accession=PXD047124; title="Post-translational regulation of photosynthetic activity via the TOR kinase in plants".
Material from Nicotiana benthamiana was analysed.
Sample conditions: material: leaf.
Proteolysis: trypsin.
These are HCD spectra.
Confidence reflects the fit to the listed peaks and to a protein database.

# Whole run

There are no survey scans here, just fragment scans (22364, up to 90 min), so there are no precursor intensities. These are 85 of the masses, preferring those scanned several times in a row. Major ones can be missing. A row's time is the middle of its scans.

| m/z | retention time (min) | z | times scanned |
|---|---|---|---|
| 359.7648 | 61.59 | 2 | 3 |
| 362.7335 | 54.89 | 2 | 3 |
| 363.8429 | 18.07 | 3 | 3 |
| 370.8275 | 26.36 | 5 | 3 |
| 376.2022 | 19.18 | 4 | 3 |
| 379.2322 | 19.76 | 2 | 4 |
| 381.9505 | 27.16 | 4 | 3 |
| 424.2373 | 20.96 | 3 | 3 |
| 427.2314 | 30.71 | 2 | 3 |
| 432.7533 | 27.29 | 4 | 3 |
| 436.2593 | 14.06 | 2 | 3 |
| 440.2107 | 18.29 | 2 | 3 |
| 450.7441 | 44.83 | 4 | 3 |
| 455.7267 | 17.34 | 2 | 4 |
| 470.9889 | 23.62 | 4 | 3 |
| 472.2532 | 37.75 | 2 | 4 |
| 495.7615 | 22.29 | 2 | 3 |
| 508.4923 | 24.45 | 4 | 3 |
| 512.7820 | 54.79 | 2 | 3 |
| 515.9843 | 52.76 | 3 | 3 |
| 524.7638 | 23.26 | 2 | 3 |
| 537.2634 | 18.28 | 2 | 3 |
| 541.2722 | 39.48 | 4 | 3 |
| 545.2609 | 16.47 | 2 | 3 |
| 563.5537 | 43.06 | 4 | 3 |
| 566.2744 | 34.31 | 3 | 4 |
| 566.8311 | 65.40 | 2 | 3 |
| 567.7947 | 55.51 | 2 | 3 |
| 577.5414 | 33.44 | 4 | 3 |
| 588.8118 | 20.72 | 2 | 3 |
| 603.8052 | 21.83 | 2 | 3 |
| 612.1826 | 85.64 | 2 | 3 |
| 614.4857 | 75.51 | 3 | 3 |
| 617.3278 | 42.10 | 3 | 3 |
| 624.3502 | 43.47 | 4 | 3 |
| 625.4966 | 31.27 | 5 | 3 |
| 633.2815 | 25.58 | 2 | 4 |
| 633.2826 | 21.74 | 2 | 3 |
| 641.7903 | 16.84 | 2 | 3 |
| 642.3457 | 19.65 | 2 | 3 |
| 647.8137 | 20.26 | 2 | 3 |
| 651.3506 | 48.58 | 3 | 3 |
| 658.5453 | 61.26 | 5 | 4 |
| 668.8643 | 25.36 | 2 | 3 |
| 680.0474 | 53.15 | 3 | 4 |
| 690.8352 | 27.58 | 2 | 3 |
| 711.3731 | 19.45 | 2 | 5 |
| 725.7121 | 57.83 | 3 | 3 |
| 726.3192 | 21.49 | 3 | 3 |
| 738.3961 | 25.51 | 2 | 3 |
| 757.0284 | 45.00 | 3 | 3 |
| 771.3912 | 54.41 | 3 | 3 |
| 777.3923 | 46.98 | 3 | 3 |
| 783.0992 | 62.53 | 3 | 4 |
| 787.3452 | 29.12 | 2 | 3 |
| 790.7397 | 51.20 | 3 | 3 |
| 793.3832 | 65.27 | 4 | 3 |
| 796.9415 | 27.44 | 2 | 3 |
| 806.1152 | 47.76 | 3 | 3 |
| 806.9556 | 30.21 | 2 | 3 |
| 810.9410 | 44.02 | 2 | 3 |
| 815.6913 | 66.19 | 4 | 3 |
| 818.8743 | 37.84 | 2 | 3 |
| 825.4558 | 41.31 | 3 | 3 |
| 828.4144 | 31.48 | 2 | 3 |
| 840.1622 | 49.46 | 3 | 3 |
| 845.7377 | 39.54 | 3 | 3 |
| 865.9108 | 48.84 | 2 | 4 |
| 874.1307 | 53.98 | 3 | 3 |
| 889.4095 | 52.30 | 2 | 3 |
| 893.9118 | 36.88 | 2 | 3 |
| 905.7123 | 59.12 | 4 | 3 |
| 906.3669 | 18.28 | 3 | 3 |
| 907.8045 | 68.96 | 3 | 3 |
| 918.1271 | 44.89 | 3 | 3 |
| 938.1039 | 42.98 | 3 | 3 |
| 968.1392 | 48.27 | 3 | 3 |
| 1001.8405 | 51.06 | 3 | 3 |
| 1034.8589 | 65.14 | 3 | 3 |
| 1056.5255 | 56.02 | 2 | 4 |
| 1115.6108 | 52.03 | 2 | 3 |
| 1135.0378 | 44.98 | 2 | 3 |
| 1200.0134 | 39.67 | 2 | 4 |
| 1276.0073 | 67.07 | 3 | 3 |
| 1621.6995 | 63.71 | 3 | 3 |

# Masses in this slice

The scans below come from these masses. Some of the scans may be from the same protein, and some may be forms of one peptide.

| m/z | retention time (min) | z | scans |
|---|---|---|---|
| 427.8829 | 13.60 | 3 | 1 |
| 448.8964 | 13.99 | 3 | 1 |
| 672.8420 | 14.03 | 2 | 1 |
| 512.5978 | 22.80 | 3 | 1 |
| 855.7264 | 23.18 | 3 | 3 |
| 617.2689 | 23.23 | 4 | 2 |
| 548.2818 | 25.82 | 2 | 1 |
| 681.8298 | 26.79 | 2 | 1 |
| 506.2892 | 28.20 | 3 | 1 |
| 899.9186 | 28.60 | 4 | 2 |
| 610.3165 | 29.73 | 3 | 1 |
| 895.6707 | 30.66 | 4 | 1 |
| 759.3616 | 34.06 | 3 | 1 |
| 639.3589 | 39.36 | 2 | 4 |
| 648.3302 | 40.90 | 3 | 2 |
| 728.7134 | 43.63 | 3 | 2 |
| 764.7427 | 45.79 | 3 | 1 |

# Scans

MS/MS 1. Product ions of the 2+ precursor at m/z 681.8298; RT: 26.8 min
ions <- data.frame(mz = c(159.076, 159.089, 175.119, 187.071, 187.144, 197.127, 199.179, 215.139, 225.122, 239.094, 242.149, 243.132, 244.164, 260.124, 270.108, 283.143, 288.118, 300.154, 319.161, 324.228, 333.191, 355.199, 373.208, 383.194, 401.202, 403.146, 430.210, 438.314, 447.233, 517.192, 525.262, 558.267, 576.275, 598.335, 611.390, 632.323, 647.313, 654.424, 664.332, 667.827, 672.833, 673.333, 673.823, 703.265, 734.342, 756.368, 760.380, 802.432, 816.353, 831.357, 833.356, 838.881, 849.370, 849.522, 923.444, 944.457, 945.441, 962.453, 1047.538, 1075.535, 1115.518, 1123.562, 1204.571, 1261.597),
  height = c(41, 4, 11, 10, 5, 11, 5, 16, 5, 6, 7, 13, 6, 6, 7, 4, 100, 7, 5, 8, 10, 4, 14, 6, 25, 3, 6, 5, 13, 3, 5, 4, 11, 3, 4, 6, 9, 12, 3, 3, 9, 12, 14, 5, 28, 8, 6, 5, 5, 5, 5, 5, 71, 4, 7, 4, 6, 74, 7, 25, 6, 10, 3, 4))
Peak identities:
333.191  y2 +WK
447.233  y3 +N
576.275  y4 +E
647.313  y5 +A
734.342  y6 +S
849.370  y7 +D
962.453  y8 +I
1075.535  y9 +I
1204.571  y10 +E
1261.597  y11 +G
159.076  b2 +TG
288.118  b3 +E
401.202  b4 +I
430.210  y3-17
558.267  y4-18
831.357  y7-18
270.108  b3-18
383.194  b4-18
260.124  a3
373.208  a4
187.071  internal GE
215.139  internal EI-28
225.122  internal EI-18
243.132  internal EI
300.154  internal GEI
403.146  internal DSAE
159.089  imm. W
Possible peptides:
#1 TGEIIDSAENWK: confident, 99%
Source protein: 50S ribosomal protein L24, chloroplastic (LOC104220745, A0A1U7W5T3, Nicotiana sylvestris)

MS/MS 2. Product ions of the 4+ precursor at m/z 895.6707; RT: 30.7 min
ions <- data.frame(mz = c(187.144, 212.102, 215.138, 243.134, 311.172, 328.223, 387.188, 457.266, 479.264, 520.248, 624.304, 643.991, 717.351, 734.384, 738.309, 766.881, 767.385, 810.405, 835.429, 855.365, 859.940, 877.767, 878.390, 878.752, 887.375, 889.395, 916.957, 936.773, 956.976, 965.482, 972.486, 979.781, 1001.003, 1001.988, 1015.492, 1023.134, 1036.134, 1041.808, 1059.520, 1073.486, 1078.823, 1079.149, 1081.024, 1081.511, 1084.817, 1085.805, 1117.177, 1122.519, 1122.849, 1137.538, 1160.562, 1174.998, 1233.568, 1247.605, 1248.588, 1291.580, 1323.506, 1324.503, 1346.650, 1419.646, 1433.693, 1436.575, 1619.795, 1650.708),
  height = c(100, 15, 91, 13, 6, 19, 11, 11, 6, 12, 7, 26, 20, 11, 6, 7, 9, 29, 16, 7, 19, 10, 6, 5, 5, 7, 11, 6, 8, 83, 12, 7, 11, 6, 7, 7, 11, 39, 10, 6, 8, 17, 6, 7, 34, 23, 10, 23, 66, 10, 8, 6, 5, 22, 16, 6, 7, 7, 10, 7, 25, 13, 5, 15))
Peak identities:
520.248  y6
734.384  y8 +TI
835.429  y9 +T
972.486  y10 +H
1059.520  y11 +S
1160.562  y12 +T
1247.605  y13 +S
624.304  y13^2+
1346.650  y14 +V
1433.693  y15 +S
717.351  y15^2+
766.881  y16^2+ +V
1619.795  y17 +S
810.405  y17^2+
859.940  y18^2+ +V
916.957  y19^2+ +N
965.482  y20^2+ +P
643.991  y20^3+
1001.003  y21^2+ +A
1081.024  y22^2+ +C[+57.0215]
936.773  y28^3+
979.781  y29^3+ +E
1041.808  y31^3+ +GE
1084.817  y32^3+ +E
1122.519  y33^3+ +L
215.138  b2 +TL
328.223  b3 +L
457.266  b4 +E
1015.492  b9
1233.568  b11 +MS
1419.646  b13 +GE
1650.708  b15 +C[+57.0215]A
956.976  y20-17^2+
187.144  a2
212.102  internal PN
243.134  internal LE
311.172  internal PNV
767.385  y16^2+ iso1
1122.849  y33^3+ iso1
Possible peptides:
#1 TLLEGEESRMSGEC[+57.0215]APNVSVSVSTSHTTISGGGSR: confident, 99%
Source protein: Keratin, type II cytoskeletal 1 (KRT1, P04264, Homo sapiens) (or a close relative), a common contaminant

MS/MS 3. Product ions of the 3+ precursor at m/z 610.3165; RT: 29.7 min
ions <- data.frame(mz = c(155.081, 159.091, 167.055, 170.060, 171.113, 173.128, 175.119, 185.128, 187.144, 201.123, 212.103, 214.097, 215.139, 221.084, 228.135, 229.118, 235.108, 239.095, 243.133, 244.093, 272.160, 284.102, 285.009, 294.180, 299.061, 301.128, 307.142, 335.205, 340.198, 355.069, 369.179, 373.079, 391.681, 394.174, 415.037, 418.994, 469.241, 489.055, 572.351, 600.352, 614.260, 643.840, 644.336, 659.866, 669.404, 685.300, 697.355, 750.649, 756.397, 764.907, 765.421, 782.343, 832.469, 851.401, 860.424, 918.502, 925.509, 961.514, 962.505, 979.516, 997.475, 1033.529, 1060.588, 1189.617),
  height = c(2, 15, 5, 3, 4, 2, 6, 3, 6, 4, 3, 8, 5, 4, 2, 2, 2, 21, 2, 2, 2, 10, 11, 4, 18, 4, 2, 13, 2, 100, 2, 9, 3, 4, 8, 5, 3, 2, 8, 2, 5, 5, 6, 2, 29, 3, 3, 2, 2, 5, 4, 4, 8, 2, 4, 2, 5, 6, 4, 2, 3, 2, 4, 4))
Peak identities:
175.119  y1 +R
572.351  y5
669.404  y6 +P
335.205  y6^2+
832.469  y7 +Y
961.514  y8 +E
1060.588  y9 +V
1189.617  y10 +E
764.907  y13^2+ +PNK
301.128  b2 +WN
997.475  b8
756.397  y13-17^2+
284.102  b2-17
851.401  b7-17
340.198  internal PNK
469.241  internal PNKE
697.355  internal PNKEVE
159.091  imm. W
Possible peptides:
#1 WNPNKEVEYPGQVLR: confident, 99%
Source protein: Oxygen-evolving enhancer protein 2-2, chloroplastic (PSBP2, P18212, Nicotiana tabacum) (or a close relative)

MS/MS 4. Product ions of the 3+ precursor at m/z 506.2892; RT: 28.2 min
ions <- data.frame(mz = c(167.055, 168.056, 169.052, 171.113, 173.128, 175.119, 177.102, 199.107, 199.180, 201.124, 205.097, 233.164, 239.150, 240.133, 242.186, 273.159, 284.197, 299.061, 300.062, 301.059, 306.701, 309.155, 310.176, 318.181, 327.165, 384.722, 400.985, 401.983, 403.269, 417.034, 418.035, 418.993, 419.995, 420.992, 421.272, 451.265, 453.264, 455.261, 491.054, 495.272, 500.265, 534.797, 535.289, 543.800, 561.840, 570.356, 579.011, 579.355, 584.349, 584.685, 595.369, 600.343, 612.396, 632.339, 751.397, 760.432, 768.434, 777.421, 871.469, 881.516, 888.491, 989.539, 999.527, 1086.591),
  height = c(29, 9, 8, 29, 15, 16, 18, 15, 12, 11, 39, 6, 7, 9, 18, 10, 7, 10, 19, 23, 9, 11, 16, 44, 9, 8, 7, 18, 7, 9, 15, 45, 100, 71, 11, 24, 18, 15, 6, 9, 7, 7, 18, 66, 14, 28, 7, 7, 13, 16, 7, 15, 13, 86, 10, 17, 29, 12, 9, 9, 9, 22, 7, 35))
Peak identities:
310.176  y2 +KY
535.289  y4 +PQ
632.339  y5 +P
760.432  y6 +K
888.491  y7 +Q
989.539  y8 +T
495.272  y8^2+
1086.591  y9 +P
543.800  y9^2+
600.343  y10^2+ +L
205.097  b2 +FG
318.181  b3 +L
871.469  y7-17
534.797  y9-18^2+
177.102  a2
284.197  internal GLL
309.155  internal PTQ-18
327.165  internal PTQ
451.265  internal QKPP
455.261  internal PTQK
Possible peptides:
#1 FGLLPTQKPPQKY: confident, 99%
Source protein: Nucleolar protein 10 (LOC104228595, A0A1U7WYR6, Nicotiana sylvestris)

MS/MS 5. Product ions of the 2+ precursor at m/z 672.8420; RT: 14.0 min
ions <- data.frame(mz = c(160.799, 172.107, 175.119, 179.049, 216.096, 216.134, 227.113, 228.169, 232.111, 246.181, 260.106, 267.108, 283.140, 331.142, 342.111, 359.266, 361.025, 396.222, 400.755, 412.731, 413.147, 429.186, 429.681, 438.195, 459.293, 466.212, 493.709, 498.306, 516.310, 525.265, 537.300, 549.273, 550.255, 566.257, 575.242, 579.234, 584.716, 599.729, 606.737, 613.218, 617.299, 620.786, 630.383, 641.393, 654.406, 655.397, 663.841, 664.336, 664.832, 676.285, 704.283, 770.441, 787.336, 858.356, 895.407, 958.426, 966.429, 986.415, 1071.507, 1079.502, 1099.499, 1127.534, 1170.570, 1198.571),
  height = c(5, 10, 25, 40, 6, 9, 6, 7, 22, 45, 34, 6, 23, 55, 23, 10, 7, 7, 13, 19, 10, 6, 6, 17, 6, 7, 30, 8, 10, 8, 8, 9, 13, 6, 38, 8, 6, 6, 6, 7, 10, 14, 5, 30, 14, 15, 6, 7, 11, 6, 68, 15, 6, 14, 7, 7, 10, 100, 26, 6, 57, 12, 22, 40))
Peak identities:
246.181  y2 +VK
359.266  y3 +I
641.393  y6 +PGQ
770.441  y7 +E
575.242  b5
704.283  b6 +E
858.356  b8 +PG
429.681  b8^2+
986.415  b9 +Q
493.709  b9^2+
1099.499  b10 +I
550.255  b10^2+
1198.571  b11 +V
228.169  y2-18
227.113  b2-17
676.285  a6
958.426  a9
1071.507  a10
1170.570  a11
663.841  precursor-18^2+
664.336  precursor-17^2+
283.140  internal PGQ
396.222  internal PGQI
664.832  precursor-17^2+ iso1
Possible peptides:
#1 SRSEDEPGQIVK: confident, 99%
Source protein: a variant or close relative of 50S ribosomal protein L24, chloroplastic (LOC104220745, A0A1U7W5T3, Nicotiana sylvestris)

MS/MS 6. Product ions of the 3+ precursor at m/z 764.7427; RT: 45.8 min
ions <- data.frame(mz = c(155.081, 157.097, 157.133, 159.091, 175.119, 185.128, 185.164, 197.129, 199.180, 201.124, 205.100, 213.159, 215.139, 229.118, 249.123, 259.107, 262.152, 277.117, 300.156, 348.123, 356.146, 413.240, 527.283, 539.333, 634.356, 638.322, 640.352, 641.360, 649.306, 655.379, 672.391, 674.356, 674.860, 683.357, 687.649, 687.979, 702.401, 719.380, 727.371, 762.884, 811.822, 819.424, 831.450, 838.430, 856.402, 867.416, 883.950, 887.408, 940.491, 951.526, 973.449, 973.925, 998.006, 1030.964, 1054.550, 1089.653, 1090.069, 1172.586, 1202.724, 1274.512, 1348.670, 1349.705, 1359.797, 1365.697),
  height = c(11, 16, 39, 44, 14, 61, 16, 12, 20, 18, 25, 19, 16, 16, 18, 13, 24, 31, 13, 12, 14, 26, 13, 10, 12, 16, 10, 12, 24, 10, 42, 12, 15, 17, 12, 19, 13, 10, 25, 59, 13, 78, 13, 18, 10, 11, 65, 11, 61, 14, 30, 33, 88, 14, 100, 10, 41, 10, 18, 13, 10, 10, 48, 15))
Peak identities:
175.119  y1 +R
262.152  y2 +S
727.371  y12^2+
762.884  y13^2+ +A
819.424  y14^2+ +I
883.950  y15^2+ +E
940.491  y16^2+ +L
998.006  y17^2+ +D
1054.550  y18^2+ +L
1090.069  y19^2+ +A
185.128  b2 +LA
413.240  b4 +LD
951.526  b17^2+
1172.586  y10-17
157.133  a2
197.129  internal TL-18
201.124  internal LD-28
215.139  internal TL
229.118  internal LD
300.156  internal ALD
Possible peptides:
#1 LALDLEIATYRTLLEGEESR: confident, 99%
Source protein: Keratin, type II cytoskeletal 1 (KRT1, P04264, Homo sapiens) (or a close relative), a common contaminant

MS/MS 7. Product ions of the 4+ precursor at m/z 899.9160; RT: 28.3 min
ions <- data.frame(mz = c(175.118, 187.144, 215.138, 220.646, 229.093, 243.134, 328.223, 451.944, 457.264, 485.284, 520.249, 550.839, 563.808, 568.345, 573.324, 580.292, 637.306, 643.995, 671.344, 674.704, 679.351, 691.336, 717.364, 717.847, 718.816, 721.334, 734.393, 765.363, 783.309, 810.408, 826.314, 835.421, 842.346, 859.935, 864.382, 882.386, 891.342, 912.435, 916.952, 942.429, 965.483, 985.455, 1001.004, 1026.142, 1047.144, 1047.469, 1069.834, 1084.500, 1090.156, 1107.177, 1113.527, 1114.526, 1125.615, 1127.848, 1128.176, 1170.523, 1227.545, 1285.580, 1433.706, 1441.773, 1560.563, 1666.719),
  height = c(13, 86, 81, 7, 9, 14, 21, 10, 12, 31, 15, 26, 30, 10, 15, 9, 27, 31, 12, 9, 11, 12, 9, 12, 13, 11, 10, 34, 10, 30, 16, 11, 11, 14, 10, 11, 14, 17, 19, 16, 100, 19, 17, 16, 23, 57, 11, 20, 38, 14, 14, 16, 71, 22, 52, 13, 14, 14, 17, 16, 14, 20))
Peak identities:
175.118  y1 +R
520.249  y6
734.393  y8 +TI
835.421  y9 +T
1433.706  y15
717.364  y15^2+
810.408  y17^2+ +SV
859.935  y18^2+ +V
916.952  y19^2+ +N
965.483  y20^2+ +P
643.995  y20^3+
1001.004  y21^2+ +A
942.429  y28^3+
985.455  y29^3+ +E
1047.469  y31^3+ +GE
1128.176  y33^3+ +LE
215.138  b2 +TL
328.223  b3 +L
457.264  b4 +E
718.816  b13^2+
187.144  a2
243.134  internal LE
Possible peptides:
#1 TLLEGEESR[+0.9840]M[+15.9949]SGEC[+57.0215]APNVSVSVSTSHTTISGGGSR: unlikely, 25%
#2 TLLEGEESRM[+15.9949]SGEC[+57.0215]APNVSVSVSTSHTTISGGGSR via the M+1 peak: unlikely, 10%
Either deamidation, or the instrument picked a heavier isotope.
Source protein: Keratin, type II cytoskeletal 1 (KRT1, P04264, Homo sapiens) (or a close relative), a common contaminant, if the peptide is right

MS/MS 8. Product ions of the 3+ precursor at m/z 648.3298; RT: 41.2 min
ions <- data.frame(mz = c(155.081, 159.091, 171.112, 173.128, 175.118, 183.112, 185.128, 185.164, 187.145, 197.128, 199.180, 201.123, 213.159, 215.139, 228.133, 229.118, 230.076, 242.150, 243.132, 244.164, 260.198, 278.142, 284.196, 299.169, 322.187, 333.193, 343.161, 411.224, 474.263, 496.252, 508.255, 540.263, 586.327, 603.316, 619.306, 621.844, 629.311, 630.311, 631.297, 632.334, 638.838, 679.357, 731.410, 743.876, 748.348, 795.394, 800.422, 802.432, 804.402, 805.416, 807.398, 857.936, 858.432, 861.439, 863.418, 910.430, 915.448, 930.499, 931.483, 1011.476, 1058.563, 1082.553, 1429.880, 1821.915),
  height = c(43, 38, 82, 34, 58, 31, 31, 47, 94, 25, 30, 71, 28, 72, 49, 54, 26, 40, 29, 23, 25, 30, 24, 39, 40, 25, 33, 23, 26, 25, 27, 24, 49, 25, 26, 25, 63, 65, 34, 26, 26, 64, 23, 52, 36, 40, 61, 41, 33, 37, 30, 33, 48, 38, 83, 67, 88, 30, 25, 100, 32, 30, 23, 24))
Peak identities:
175.118  y1 +R
474.263  y4 +DLA
603.316  y5 +E
731.410  y6 +K
802.432  y7 +A
930.499  y8 +Q
1058.563  y9 +Q
586.327  y10^2+ +L
621.844  y11^2+ +A
679.357  y12^2+ +D
743.876  y13^2+ +E
800.422  y14^2+ +L
857.936  y15^2+ +D
915.448  y16^2+ +N[+0.9840]
229.118  b2 +LN[+0.9840]
201.123  a2
858.432  y15^2+ iso1
Possible peptides:
#1 LN[+0.9840]DLEDALQQAKEDLAR: probable, 85%
#2 LNDLEDALQQAKEDLAR via the M+1 peak: unlikely, 15%
Either deamidation, or the instrument picked a heavier isotope.
Source protein: Keratin, type II cytoskeletal 1 (KRT1, P04264, Homo sapiens) (or a close relative), a common contaminant

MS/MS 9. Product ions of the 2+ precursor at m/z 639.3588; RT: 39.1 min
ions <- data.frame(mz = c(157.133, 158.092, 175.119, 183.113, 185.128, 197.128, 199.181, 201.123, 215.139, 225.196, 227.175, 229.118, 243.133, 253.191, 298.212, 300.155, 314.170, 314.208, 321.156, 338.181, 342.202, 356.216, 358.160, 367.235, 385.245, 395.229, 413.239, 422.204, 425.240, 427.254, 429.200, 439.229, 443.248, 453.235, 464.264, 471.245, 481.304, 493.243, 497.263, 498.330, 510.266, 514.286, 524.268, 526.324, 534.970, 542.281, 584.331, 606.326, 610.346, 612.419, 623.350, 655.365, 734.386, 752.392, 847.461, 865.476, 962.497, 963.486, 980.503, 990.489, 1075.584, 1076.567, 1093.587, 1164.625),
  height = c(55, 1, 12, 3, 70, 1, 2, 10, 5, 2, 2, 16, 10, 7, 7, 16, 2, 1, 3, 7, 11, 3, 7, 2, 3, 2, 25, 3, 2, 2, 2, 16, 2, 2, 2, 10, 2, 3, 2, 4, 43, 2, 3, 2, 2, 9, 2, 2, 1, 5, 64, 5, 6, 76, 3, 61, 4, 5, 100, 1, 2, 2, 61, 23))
Peak identities:
175.119  y1 +R
338.181  y2 +Y
439.229  y3 +T
510.266  y4 +A
623.350  y5 +I
752.392  y6 +E
865.476  y7 +L
980.503  y8 +D
1093.587  y9 +L
1164.625  y10 +A
185.128  b2 +LA
298.212  b3 +L
413.239  b4 +D
526.324  b5 +L
655.365  b6 +E
158.092  y1-17
321.156  y2-17
422.204  y3-17
493.243  y4-17
606.326  y5-17
734.386  y6-18
847.461  y7-18
962.497  y8-18
1075.584  y9-18
1076.567  y9-17
395.229  b4-18
157.133  a2
385.245  a4
498.330  a5
201.123  internal LD-28
215.139  internal LE-28
229.118  internal LD
243.133  internal LE
300.155  internal ALD
314.170  internal EIA
342.202  internal LDL
356.216  internal LEI
358.160  internal DLE
427.254  internal LEIA
471.245  internal LDLE
Possible peptides:
#1 LALDLEIATYR: possible, 50%
#2 LALDIEIATYR: possible, 50%
Mass alone cannot separate the I and L versions.
Source protein: Keratin, type II cytoskeletal 1 (KRT1, P04264, Homo sapiens) (or a close relative), a common contaminant

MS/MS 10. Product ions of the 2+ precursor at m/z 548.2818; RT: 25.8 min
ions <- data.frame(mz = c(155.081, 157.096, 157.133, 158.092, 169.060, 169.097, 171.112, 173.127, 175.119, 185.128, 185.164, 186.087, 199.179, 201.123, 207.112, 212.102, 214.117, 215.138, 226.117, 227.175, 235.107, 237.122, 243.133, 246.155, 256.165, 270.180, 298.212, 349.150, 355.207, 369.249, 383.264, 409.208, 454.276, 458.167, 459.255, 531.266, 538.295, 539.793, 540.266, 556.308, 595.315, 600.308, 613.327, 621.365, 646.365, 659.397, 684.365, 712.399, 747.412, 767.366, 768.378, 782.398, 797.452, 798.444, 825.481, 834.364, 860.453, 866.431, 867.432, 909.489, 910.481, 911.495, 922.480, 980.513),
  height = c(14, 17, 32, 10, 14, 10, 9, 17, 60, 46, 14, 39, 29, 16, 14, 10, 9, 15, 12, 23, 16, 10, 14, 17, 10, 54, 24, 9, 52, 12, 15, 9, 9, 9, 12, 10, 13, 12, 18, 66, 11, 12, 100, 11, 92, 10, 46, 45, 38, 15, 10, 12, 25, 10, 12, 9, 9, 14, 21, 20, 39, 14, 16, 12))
Peak identities:
175.119  y1 +R
646.365  y5
747.412  y6 +T
910.481  y7 +Y
186.087  b2 +AN
349.150  b3 +Y
169.060  b2-17
158.092  a2
Possible peptides:
#1 ANYTPNFLR: probable, 95%
Source protein: Protein TIC 55, chloroplastic (LOC104221378, A0A1U7VWH9, Nicotiana sylvestris)

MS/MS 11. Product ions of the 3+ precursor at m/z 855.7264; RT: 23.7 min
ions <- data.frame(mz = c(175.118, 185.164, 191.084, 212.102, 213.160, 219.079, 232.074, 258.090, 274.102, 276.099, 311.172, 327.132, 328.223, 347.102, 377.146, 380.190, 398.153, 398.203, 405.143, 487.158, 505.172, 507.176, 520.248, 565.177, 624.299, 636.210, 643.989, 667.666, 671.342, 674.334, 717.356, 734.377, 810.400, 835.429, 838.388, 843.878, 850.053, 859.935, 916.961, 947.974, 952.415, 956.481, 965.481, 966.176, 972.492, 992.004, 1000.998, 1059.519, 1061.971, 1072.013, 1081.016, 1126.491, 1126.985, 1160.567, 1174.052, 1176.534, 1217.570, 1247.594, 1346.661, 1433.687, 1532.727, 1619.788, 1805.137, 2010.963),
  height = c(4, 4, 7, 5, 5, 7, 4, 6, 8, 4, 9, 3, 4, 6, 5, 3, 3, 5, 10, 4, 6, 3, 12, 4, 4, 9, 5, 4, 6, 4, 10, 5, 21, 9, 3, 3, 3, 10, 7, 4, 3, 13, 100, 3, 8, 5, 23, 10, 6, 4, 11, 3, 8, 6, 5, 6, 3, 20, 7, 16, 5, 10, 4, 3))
Compared with scan 2, this peptide measures about 1014.50 Da lighter. Recurring here: scan 2's y15^2+, y17, y17^2+, y18^2+, y19^2+, y20^2+, y21^2+ and y22^2+. Shifted by that mass: scan 2's b11 to 219.079 (b2 here), b13 to 405.143 (b4 here), b15 to 636.210 (b6 here).
Peak identities:
175.118  y1 +R
520.248  y6
734.377  y8 +TI
835.429  y9 +T
972.492  y10 +H
1059.519  y11 +S
1160.567  y12 +T
1247.594  y13 +S
624.299  y13^2+
1346.661  y14 +V
1433.687  y15 +S
717.356  y15^2+
1619.788  y17 +SV
810.400  y17^2+
859.935  y18^2+ +V
916.961  y19^2+ +N
965.481  y20^2+ +P
1000.998  y21^2+ +A
1081.016  y22^2+ +C[+57.0215]
1174.052  y24^2+ +GE
1217.570  y25^2+ +S
219.079  b2 +MS
276.099  b3 +G
405.143  b4 +E
565.177  b5 +C[+57.0215]
636.210  b6 +A
956.481  y20-18^2+
992.004  y21-18^2+
1072.013  y22-18^2+
258.090  b3-18
191.084  a2
377.146  a4
850.053  precursor-17^3+
212.102  internal PN
232.074  internal C[+57.0215]A
274.102  internal SGE
311.172  internal PNV
347.102  internal GEC[+57.0215]
398.203  internal PNVS
Possible peptides:
#1 MSGEC[+57.0215]APNVSVSVSTSHTTISGGGSR: confident, 99%
Source protein: Keratin, type II cytoskeletal 1 (KRT1, P04264, Homo sapiens) (or a close relative), a common contaminant

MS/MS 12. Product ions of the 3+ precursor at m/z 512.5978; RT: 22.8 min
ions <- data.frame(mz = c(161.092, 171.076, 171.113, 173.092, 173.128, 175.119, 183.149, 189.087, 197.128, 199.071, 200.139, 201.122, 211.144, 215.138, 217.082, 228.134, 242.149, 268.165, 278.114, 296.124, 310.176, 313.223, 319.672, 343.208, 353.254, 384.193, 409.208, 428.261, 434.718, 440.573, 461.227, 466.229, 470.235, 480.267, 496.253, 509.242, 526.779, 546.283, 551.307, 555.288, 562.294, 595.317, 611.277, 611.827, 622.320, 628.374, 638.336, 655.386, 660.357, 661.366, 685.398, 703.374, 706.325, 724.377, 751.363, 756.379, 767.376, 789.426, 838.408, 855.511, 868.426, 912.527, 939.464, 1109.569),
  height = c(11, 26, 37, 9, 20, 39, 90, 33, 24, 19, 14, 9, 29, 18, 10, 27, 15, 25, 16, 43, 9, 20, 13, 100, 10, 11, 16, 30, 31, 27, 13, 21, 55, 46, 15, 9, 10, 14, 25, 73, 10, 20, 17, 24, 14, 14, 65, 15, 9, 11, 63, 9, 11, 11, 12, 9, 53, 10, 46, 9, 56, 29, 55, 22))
Peak identities:
175.119  y1 +R
343.208  y3 +PA
480.267  y4 +H
551.307  y5 +A
638.336  y6 +S
319.672  y6^2+
767.376  y7 +E
384.193  y7^2+
868.426  y8 +T
434.718  y8^2+
939.464  y9 +A
470.235  y9^2+
526.779  y10^2+ +L
1109.569  y11 +G
555.288  y11^2+
611.827  y12^2+ +L
660.357  y13^2+ +P
440.573  y13^3+
217.082  b2 +ES
461.227  y9-18^2+
546.283  y11-18^2+
199.071  b2-18
296.124  b3-18
409.208  b4-18
466.229  b5-18
189.087  a2
171.113  internal LG
173.092  internal AT
183.149  internal PL-28
211.144  internal PL
242.149  internal GLA
268.165  internal PLG
Possible peptides:
#1 ESPLGLATESAHPAR: confident, 99%
Source protein: Nucleolar protein 10 (LOC104228595, A0A1U7WYR6, Nicotiana sylvestris) (or a close relative)

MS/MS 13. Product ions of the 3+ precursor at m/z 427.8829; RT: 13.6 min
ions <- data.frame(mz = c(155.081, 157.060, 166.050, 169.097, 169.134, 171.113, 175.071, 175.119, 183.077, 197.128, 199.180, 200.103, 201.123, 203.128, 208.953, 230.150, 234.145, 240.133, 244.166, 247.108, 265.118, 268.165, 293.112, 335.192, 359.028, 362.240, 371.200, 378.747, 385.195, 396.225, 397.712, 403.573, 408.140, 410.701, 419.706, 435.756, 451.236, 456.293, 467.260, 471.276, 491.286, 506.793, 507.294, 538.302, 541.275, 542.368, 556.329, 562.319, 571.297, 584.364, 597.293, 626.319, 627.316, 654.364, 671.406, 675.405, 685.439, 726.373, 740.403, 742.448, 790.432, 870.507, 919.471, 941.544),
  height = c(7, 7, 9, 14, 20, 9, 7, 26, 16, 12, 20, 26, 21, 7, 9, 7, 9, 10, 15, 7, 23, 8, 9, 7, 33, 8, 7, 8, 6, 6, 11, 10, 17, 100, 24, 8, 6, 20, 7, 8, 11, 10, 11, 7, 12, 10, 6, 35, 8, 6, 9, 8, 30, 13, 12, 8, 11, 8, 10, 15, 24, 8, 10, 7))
Peak identities:
234.145  y2 +SK
362.240  y3 +K
491.286  y4 +Q[+0.9840]
562.319  y5 +A
675.405  y6 +I
790.432  y7 +D
919.471  y8 +E
200.103  b2 +AQ
451.236  y8-18^2+
597.293  y10-17^2+
183.077  b2-17
Possible peptides:
#1 AQYEDIAQ[+0.9840]KSK: confident, 99%
Source protein: Keratin, type II cytoskeletal 1 (KRT1, P04264, Homo sapiens) (or a close relative), a common contaminant

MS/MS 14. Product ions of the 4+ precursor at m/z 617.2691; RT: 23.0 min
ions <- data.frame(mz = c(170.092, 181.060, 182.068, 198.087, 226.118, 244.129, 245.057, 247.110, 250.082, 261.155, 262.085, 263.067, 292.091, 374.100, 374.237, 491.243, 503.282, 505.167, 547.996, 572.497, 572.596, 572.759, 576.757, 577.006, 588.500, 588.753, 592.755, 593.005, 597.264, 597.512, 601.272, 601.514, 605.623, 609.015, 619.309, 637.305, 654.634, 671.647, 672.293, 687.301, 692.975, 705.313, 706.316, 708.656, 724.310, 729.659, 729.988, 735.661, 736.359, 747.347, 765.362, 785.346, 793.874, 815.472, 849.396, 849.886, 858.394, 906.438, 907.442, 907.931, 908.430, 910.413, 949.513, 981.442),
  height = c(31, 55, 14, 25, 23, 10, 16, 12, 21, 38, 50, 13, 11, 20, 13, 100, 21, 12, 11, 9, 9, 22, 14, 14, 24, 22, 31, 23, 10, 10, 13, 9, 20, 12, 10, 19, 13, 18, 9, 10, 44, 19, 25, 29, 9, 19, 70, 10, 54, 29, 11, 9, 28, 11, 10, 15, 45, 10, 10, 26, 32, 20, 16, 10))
Peak identities:
261.155  y2 +NK
374.237  y3 +I
503.282  y4 +E
747.347  y6 +ED
910.413  y7 +Y
736.359  y11^2+
491.243  y11^3+
793.874  y12^2+ +D
858.394  y13^2+ +E
572.596  y13^3+
907.931  y14^2+ +V
605.623  y14^3+
981.442  y15^2+ +M[+15.9949]
654.634  y15^3+
692.975  y16^3+ +D
735.661  y17^3+ +Q
588.753  y18^4+ +M[+15.9949]
262.085  b2 +NM[+15.9949]
505.167  b4 +QD
244.129  y2-17
849.396  y13-18^2+
849.886  y13-17^2+
198.087  b2-64
245.057  b2-17
601.272  precursor-64^4+
247.110  internal M[+15.9949]V
263.067  internal DM[+15.9949]
908.430  y14^2+ iso1
Possible peptides:
#1 NM[+15.9949]QDM[+15.9949]VEDYRNKYEDEINK: confident, 99%
Source protein: Keratin, type II cytoskeletal 1 (KRT1, P04264, Homo sapiens) (or a close relative), a common contaminant

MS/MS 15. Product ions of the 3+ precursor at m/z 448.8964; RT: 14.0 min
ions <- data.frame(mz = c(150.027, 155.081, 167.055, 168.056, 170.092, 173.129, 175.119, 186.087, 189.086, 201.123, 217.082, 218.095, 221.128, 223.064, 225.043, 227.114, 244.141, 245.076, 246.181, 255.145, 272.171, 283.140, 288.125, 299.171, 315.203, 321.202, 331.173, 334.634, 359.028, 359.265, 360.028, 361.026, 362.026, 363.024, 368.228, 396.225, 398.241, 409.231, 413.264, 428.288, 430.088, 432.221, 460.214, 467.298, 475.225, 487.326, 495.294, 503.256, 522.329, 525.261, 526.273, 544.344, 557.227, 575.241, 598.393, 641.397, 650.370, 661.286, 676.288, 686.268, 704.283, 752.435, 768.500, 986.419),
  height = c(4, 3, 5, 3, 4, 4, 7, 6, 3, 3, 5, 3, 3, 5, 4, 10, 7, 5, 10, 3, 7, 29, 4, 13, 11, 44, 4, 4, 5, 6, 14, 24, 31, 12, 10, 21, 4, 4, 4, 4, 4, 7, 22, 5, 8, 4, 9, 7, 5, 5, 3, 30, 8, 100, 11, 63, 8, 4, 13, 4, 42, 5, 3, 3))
The same neutral mass as scan 5, at another charge and at about the same time. Shared peaks include that scan's b5, b6, b9, y2, y3 and y6.
Peak identities:
246.181  y2 +VK
359.265  y3 +I
487.326  y4 +Q
544.344  y5 +G
641.397  y6 +P
321.202  y6^2+
244.141  b2 +SR
331.173  b3 +S
460.214  b4 +E
575.241  b5 +D
288.125  b5^2+
704.283  b6 +E
986.419  b9 +PGQ
752.435  y7-18
227.114  b2-17
557.227  b5-18
686.268  b6-18
432.221  a4
676.288  a6
155.081  internal PG
186.087  internal GQ
189.086  internal SE-28
217.082  internal SE
245.076  internal ED
283.140  internal PGQ
299.171  internal GQI
396.225  internal PGQI
398.241  internal GQIV
495.294  internal PGQIV
Possible peptides:
#1 SRSEDEPGQIVK: confident, 99%
Source protein: a variant or close relative of 50S ribosomal protein L24, chloroplastic (LOC104220745, A0A1U7W5T3, Nicotiana sylvestris)

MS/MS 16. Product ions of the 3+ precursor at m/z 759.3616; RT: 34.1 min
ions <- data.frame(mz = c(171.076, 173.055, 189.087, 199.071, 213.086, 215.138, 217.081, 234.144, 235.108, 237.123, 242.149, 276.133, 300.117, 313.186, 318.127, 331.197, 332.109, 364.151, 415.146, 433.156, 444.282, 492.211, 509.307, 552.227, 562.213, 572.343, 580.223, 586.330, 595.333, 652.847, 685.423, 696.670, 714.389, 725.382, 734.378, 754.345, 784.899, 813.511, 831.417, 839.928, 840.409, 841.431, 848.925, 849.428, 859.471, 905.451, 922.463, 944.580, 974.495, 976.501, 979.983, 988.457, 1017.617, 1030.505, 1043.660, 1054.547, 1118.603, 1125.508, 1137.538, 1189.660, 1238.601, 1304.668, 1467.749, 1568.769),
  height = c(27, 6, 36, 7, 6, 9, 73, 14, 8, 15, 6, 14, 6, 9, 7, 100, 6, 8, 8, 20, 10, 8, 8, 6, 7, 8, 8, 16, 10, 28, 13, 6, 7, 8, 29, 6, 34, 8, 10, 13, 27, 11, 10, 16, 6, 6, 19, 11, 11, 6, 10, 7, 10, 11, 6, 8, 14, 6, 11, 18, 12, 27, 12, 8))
Peak identities:
234.144  y2 +SK
331.197  y3 +P
444.282  y4 +I
572.343  y5 +Q
685.423  y6 +L
813.511  y7 +K
1017.617  y9 +GF
509.307  y9^2+
1189.660  y11 +GD
595.333  y11^2+
1304.668  y12 +N[+0.9840]
652.847  y12^2+
1467.749  y13 +Y
734.378  y13^2+
1568.769  y14 +T
784.899  y14^2+
848.925  y15^2+ +Q
922.463  y16^2+ +F
979.983  y17^2+ +D
1030.505  y18^2+ +T
217.081  b2 +TD
318.127  b3 +T
433.156  b4 +D
580.223  b5 +F
313.186  y3-18
586.330  y11-18^2+
725.382  y13-18^2+
839.928  y15-18^2+
840.409  y15-17^2+
199.071  b2-18
300.117  b3-18
415.146  b4-18
562.213  b5-18
189.087  a2
552.227  a5
173.055  internal N[+0.9840]G
242.149  internal LQ
276.133  internal FQ
332.109  internal DTD
364.151  internal TDF
492.211  internal TDFQ
849.428  y15^2+ iso1
Possible peptides:
#1 TDTDFQTYN[+0.9840]GDGFKLQIPSK: confident, 99%
Source protein: Oxygen-evolving enhancer protein 2-2, chloroplastic (PSBP2, P18212, Nicotiana tabacum) (or a close relative)

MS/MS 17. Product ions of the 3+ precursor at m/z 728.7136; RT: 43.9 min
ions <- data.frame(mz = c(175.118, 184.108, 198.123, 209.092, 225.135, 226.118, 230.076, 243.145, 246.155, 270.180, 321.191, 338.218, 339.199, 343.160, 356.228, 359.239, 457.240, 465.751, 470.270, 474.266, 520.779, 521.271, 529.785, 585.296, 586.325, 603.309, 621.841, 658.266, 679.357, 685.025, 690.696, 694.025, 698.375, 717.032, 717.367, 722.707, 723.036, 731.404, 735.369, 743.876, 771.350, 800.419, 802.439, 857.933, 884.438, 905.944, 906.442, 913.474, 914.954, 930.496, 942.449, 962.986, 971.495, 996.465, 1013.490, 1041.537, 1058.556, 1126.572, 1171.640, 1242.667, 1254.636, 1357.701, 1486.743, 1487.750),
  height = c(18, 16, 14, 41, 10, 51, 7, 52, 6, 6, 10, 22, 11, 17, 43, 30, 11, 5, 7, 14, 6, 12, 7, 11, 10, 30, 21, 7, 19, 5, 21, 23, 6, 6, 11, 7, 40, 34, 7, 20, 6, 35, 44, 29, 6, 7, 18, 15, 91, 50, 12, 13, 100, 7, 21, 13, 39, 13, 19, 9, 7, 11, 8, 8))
Compared with scan 8, this peptide measures about 241.15 Da heavier. Shared peaks include that scan's y8, y9, y10^2+, y11^2+, y12^2+, y13^2+, y14^2+ and y15^2+. Moved by the same mass: that scan's b2 to 470.270 (b4 here).
Peak identities:
175.118  y1 +R
246.155  y2 +A
359.239  y3 +L
474.266  y4 +D
603.309  y5 +E
731.404  y6 +K
802.439  y7 +A
930.496  y8 +Q
465.751  y8^2+
1058.556  y9 +Q
529.785  y9^2+
1171.640  y10 +L
586.325  y10^2+
1242.667  y11 +A
621.841  y11^2+
1357.701  y12 +D
679.357  y12^2+
1486.743  y13 +E
743.876  y13^2+
800.419  y14^2+ +L
857.933  y15^2+ +D
914.954  y16^2+ +N
971.495  y17^2+ +L
690.696  y18^3+ +K
243.145  b2 +NK
356.228  b3 +L
470.270  b4 +N
585.296  b5 +D
698.375  b6 +L
942.449  b8 +ED
1013.490  b9 +A
1126.572  b10 +L
1254.636  b11 +Q
457.240  y4-17
913.474  y8-17
1041.537  y9-17
520.779  y9-18^2+
521.271  y9-17^2+
735.369  y13-17^2+
905.944  y16-18^2+
906.442  y16-17^2+
962.986  y17-17^2+
225.135  b2-18
226.118  b2-17
338.218  b3-18
339.199  b3-17
996.465  b9-17
722.707  precursor-18^3+
723.036  precursor-17^3+
230.076  internal ND
343.160  internal LND
1487.750  y13 iso1
Possible peptides:
#1 NKLNDLEDALQQAKEDLAR: confident, 99%
Source protein: Keratin, type II cytoskeletal 1 (KRT1, P04264, Homo sapiens) (or a close relative), a common contaminant

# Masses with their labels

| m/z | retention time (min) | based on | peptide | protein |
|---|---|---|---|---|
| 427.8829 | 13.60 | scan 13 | AQYEDIAQ[+0.9840]KSK | KRT1 of Homo sapiens (or a close relative), a contaminant |
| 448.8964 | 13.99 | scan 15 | SRSEDEPGQIVK | a variant or close relative of 50S ribosomal protein L24, chloroplastic (A0A1U7W5T3) |
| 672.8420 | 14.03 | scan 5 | SRSEDEPGQIVK | a variant or close relative of 50S ribosomal protein L24, chloroplastic (A0A1U7W5T3) |
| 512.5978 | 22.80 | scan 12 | ESPLGLATESAHPAR | Nucleolar protein 10 (A0A1U7WYR6) (or a close relative) |
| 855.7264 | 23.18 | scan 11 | MSGEC[+57.0215]APNVSVSVSTSHTTISGGGSR | KRT1 of Homo sapiens (or a close relative), a contaminant |
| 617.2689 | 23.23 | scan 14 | NM[+15.9949]QDM[+15.9949]VEDYRNKYEDEINK | KRT1 of Homo sapiens (or a close relative), a contaminant |
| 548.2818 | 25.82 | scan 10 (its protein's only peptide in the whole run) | ANYTPNFLR | Protein TIC 55, chloroplastic (A0A1U7VWH9) (rests on one peptide) |
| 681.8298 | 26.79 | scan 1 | TGEIIDSAENWK | 50S ribosomal protein L24, chloroplastic (A0A1U7W5T3) |
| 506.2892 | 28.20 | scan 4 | FGLLPTQKPPQKY | Nucleolar protein 10 (A0A1U7WYR6) |
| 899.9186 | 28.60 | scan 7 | TLLEGEESR[+0.9840]M[+15.9949]SGEC[+57.0215]APNVSVSVSTSHTTISGGGSR (only a guess) | KRT1 of Homo sapiens (or a close relative), a contaminant, if the peptide is right |
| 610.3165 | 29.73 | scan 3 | WNPNKEVEYPGQVLR | PSBP2 (or a close relative) |
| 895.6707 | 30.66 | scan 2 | TLLEGEESRMSGEC[+57.0215]APNVSVSVSTSHTTISGGGSR | KRT1 of Homo sapiens (or a close relative), a contaminant |
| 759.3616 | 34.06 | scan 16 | TDTDFQTYN[+0.9840]GDGFKLQIPSK | PSBP2 (or a close relative) |
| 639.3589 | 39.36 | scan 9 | LALDLEIATYR (I or L uncertain) | KRT1 of Homo sapiens (or a close relative), a contaminant |
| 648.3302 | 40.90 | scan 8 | LN[+0.9840]DLEDALQQAKEDLAR | KRT1 of Homo sapiens (or a close relative), a contaminant |
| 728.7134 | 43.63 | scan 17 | NKLNDLEDALQQAKEDLAR | KRT1 of Homo sapiens (or a close relative), a contaminant |
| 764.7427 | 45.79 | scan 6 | LALDLEIATYRTLLEGEESR | KRT1 of Homo sapiens (or a close relative), a contaminant |

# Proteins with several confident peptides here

- Scans 1, 5 and 15: 2 peptides of 50S ribosomal protein L24, chloroplastic (LOC104220745, A0A1U7W5T3, Nicotiana sylvestris) or of its close relatives.
- Scans 2, 6, 8, 9, 11, 13, 14 and 17: 8 peptides of Keratin, type II cytoskeletal 1 (KRT1, P04264, Homo sapiens), a common contaminant. These scans cover residues 258-276, 356-366, 442-460 and 473-518 of its 644 residues. Scan 7 may belong here too.
- Scans 3 and 16: 2 peptides of Oxygen-evolving enhancer protein 2-2, chloroplastic (PSBP2, P18212, Nicotiana tabacum). These scans cover residues 93-127 of its 265 residues. Each could also come from a close relative.
- Scans 4 and 12: 2 peptides of Nucleolar protein 10 (LOC104228595, A0A1U7WYR6, Nicotiana sylvestris). These scans cover residues 20-34 and 52-64 of its 64 residues. 1 of the peptides could also come from a close relative.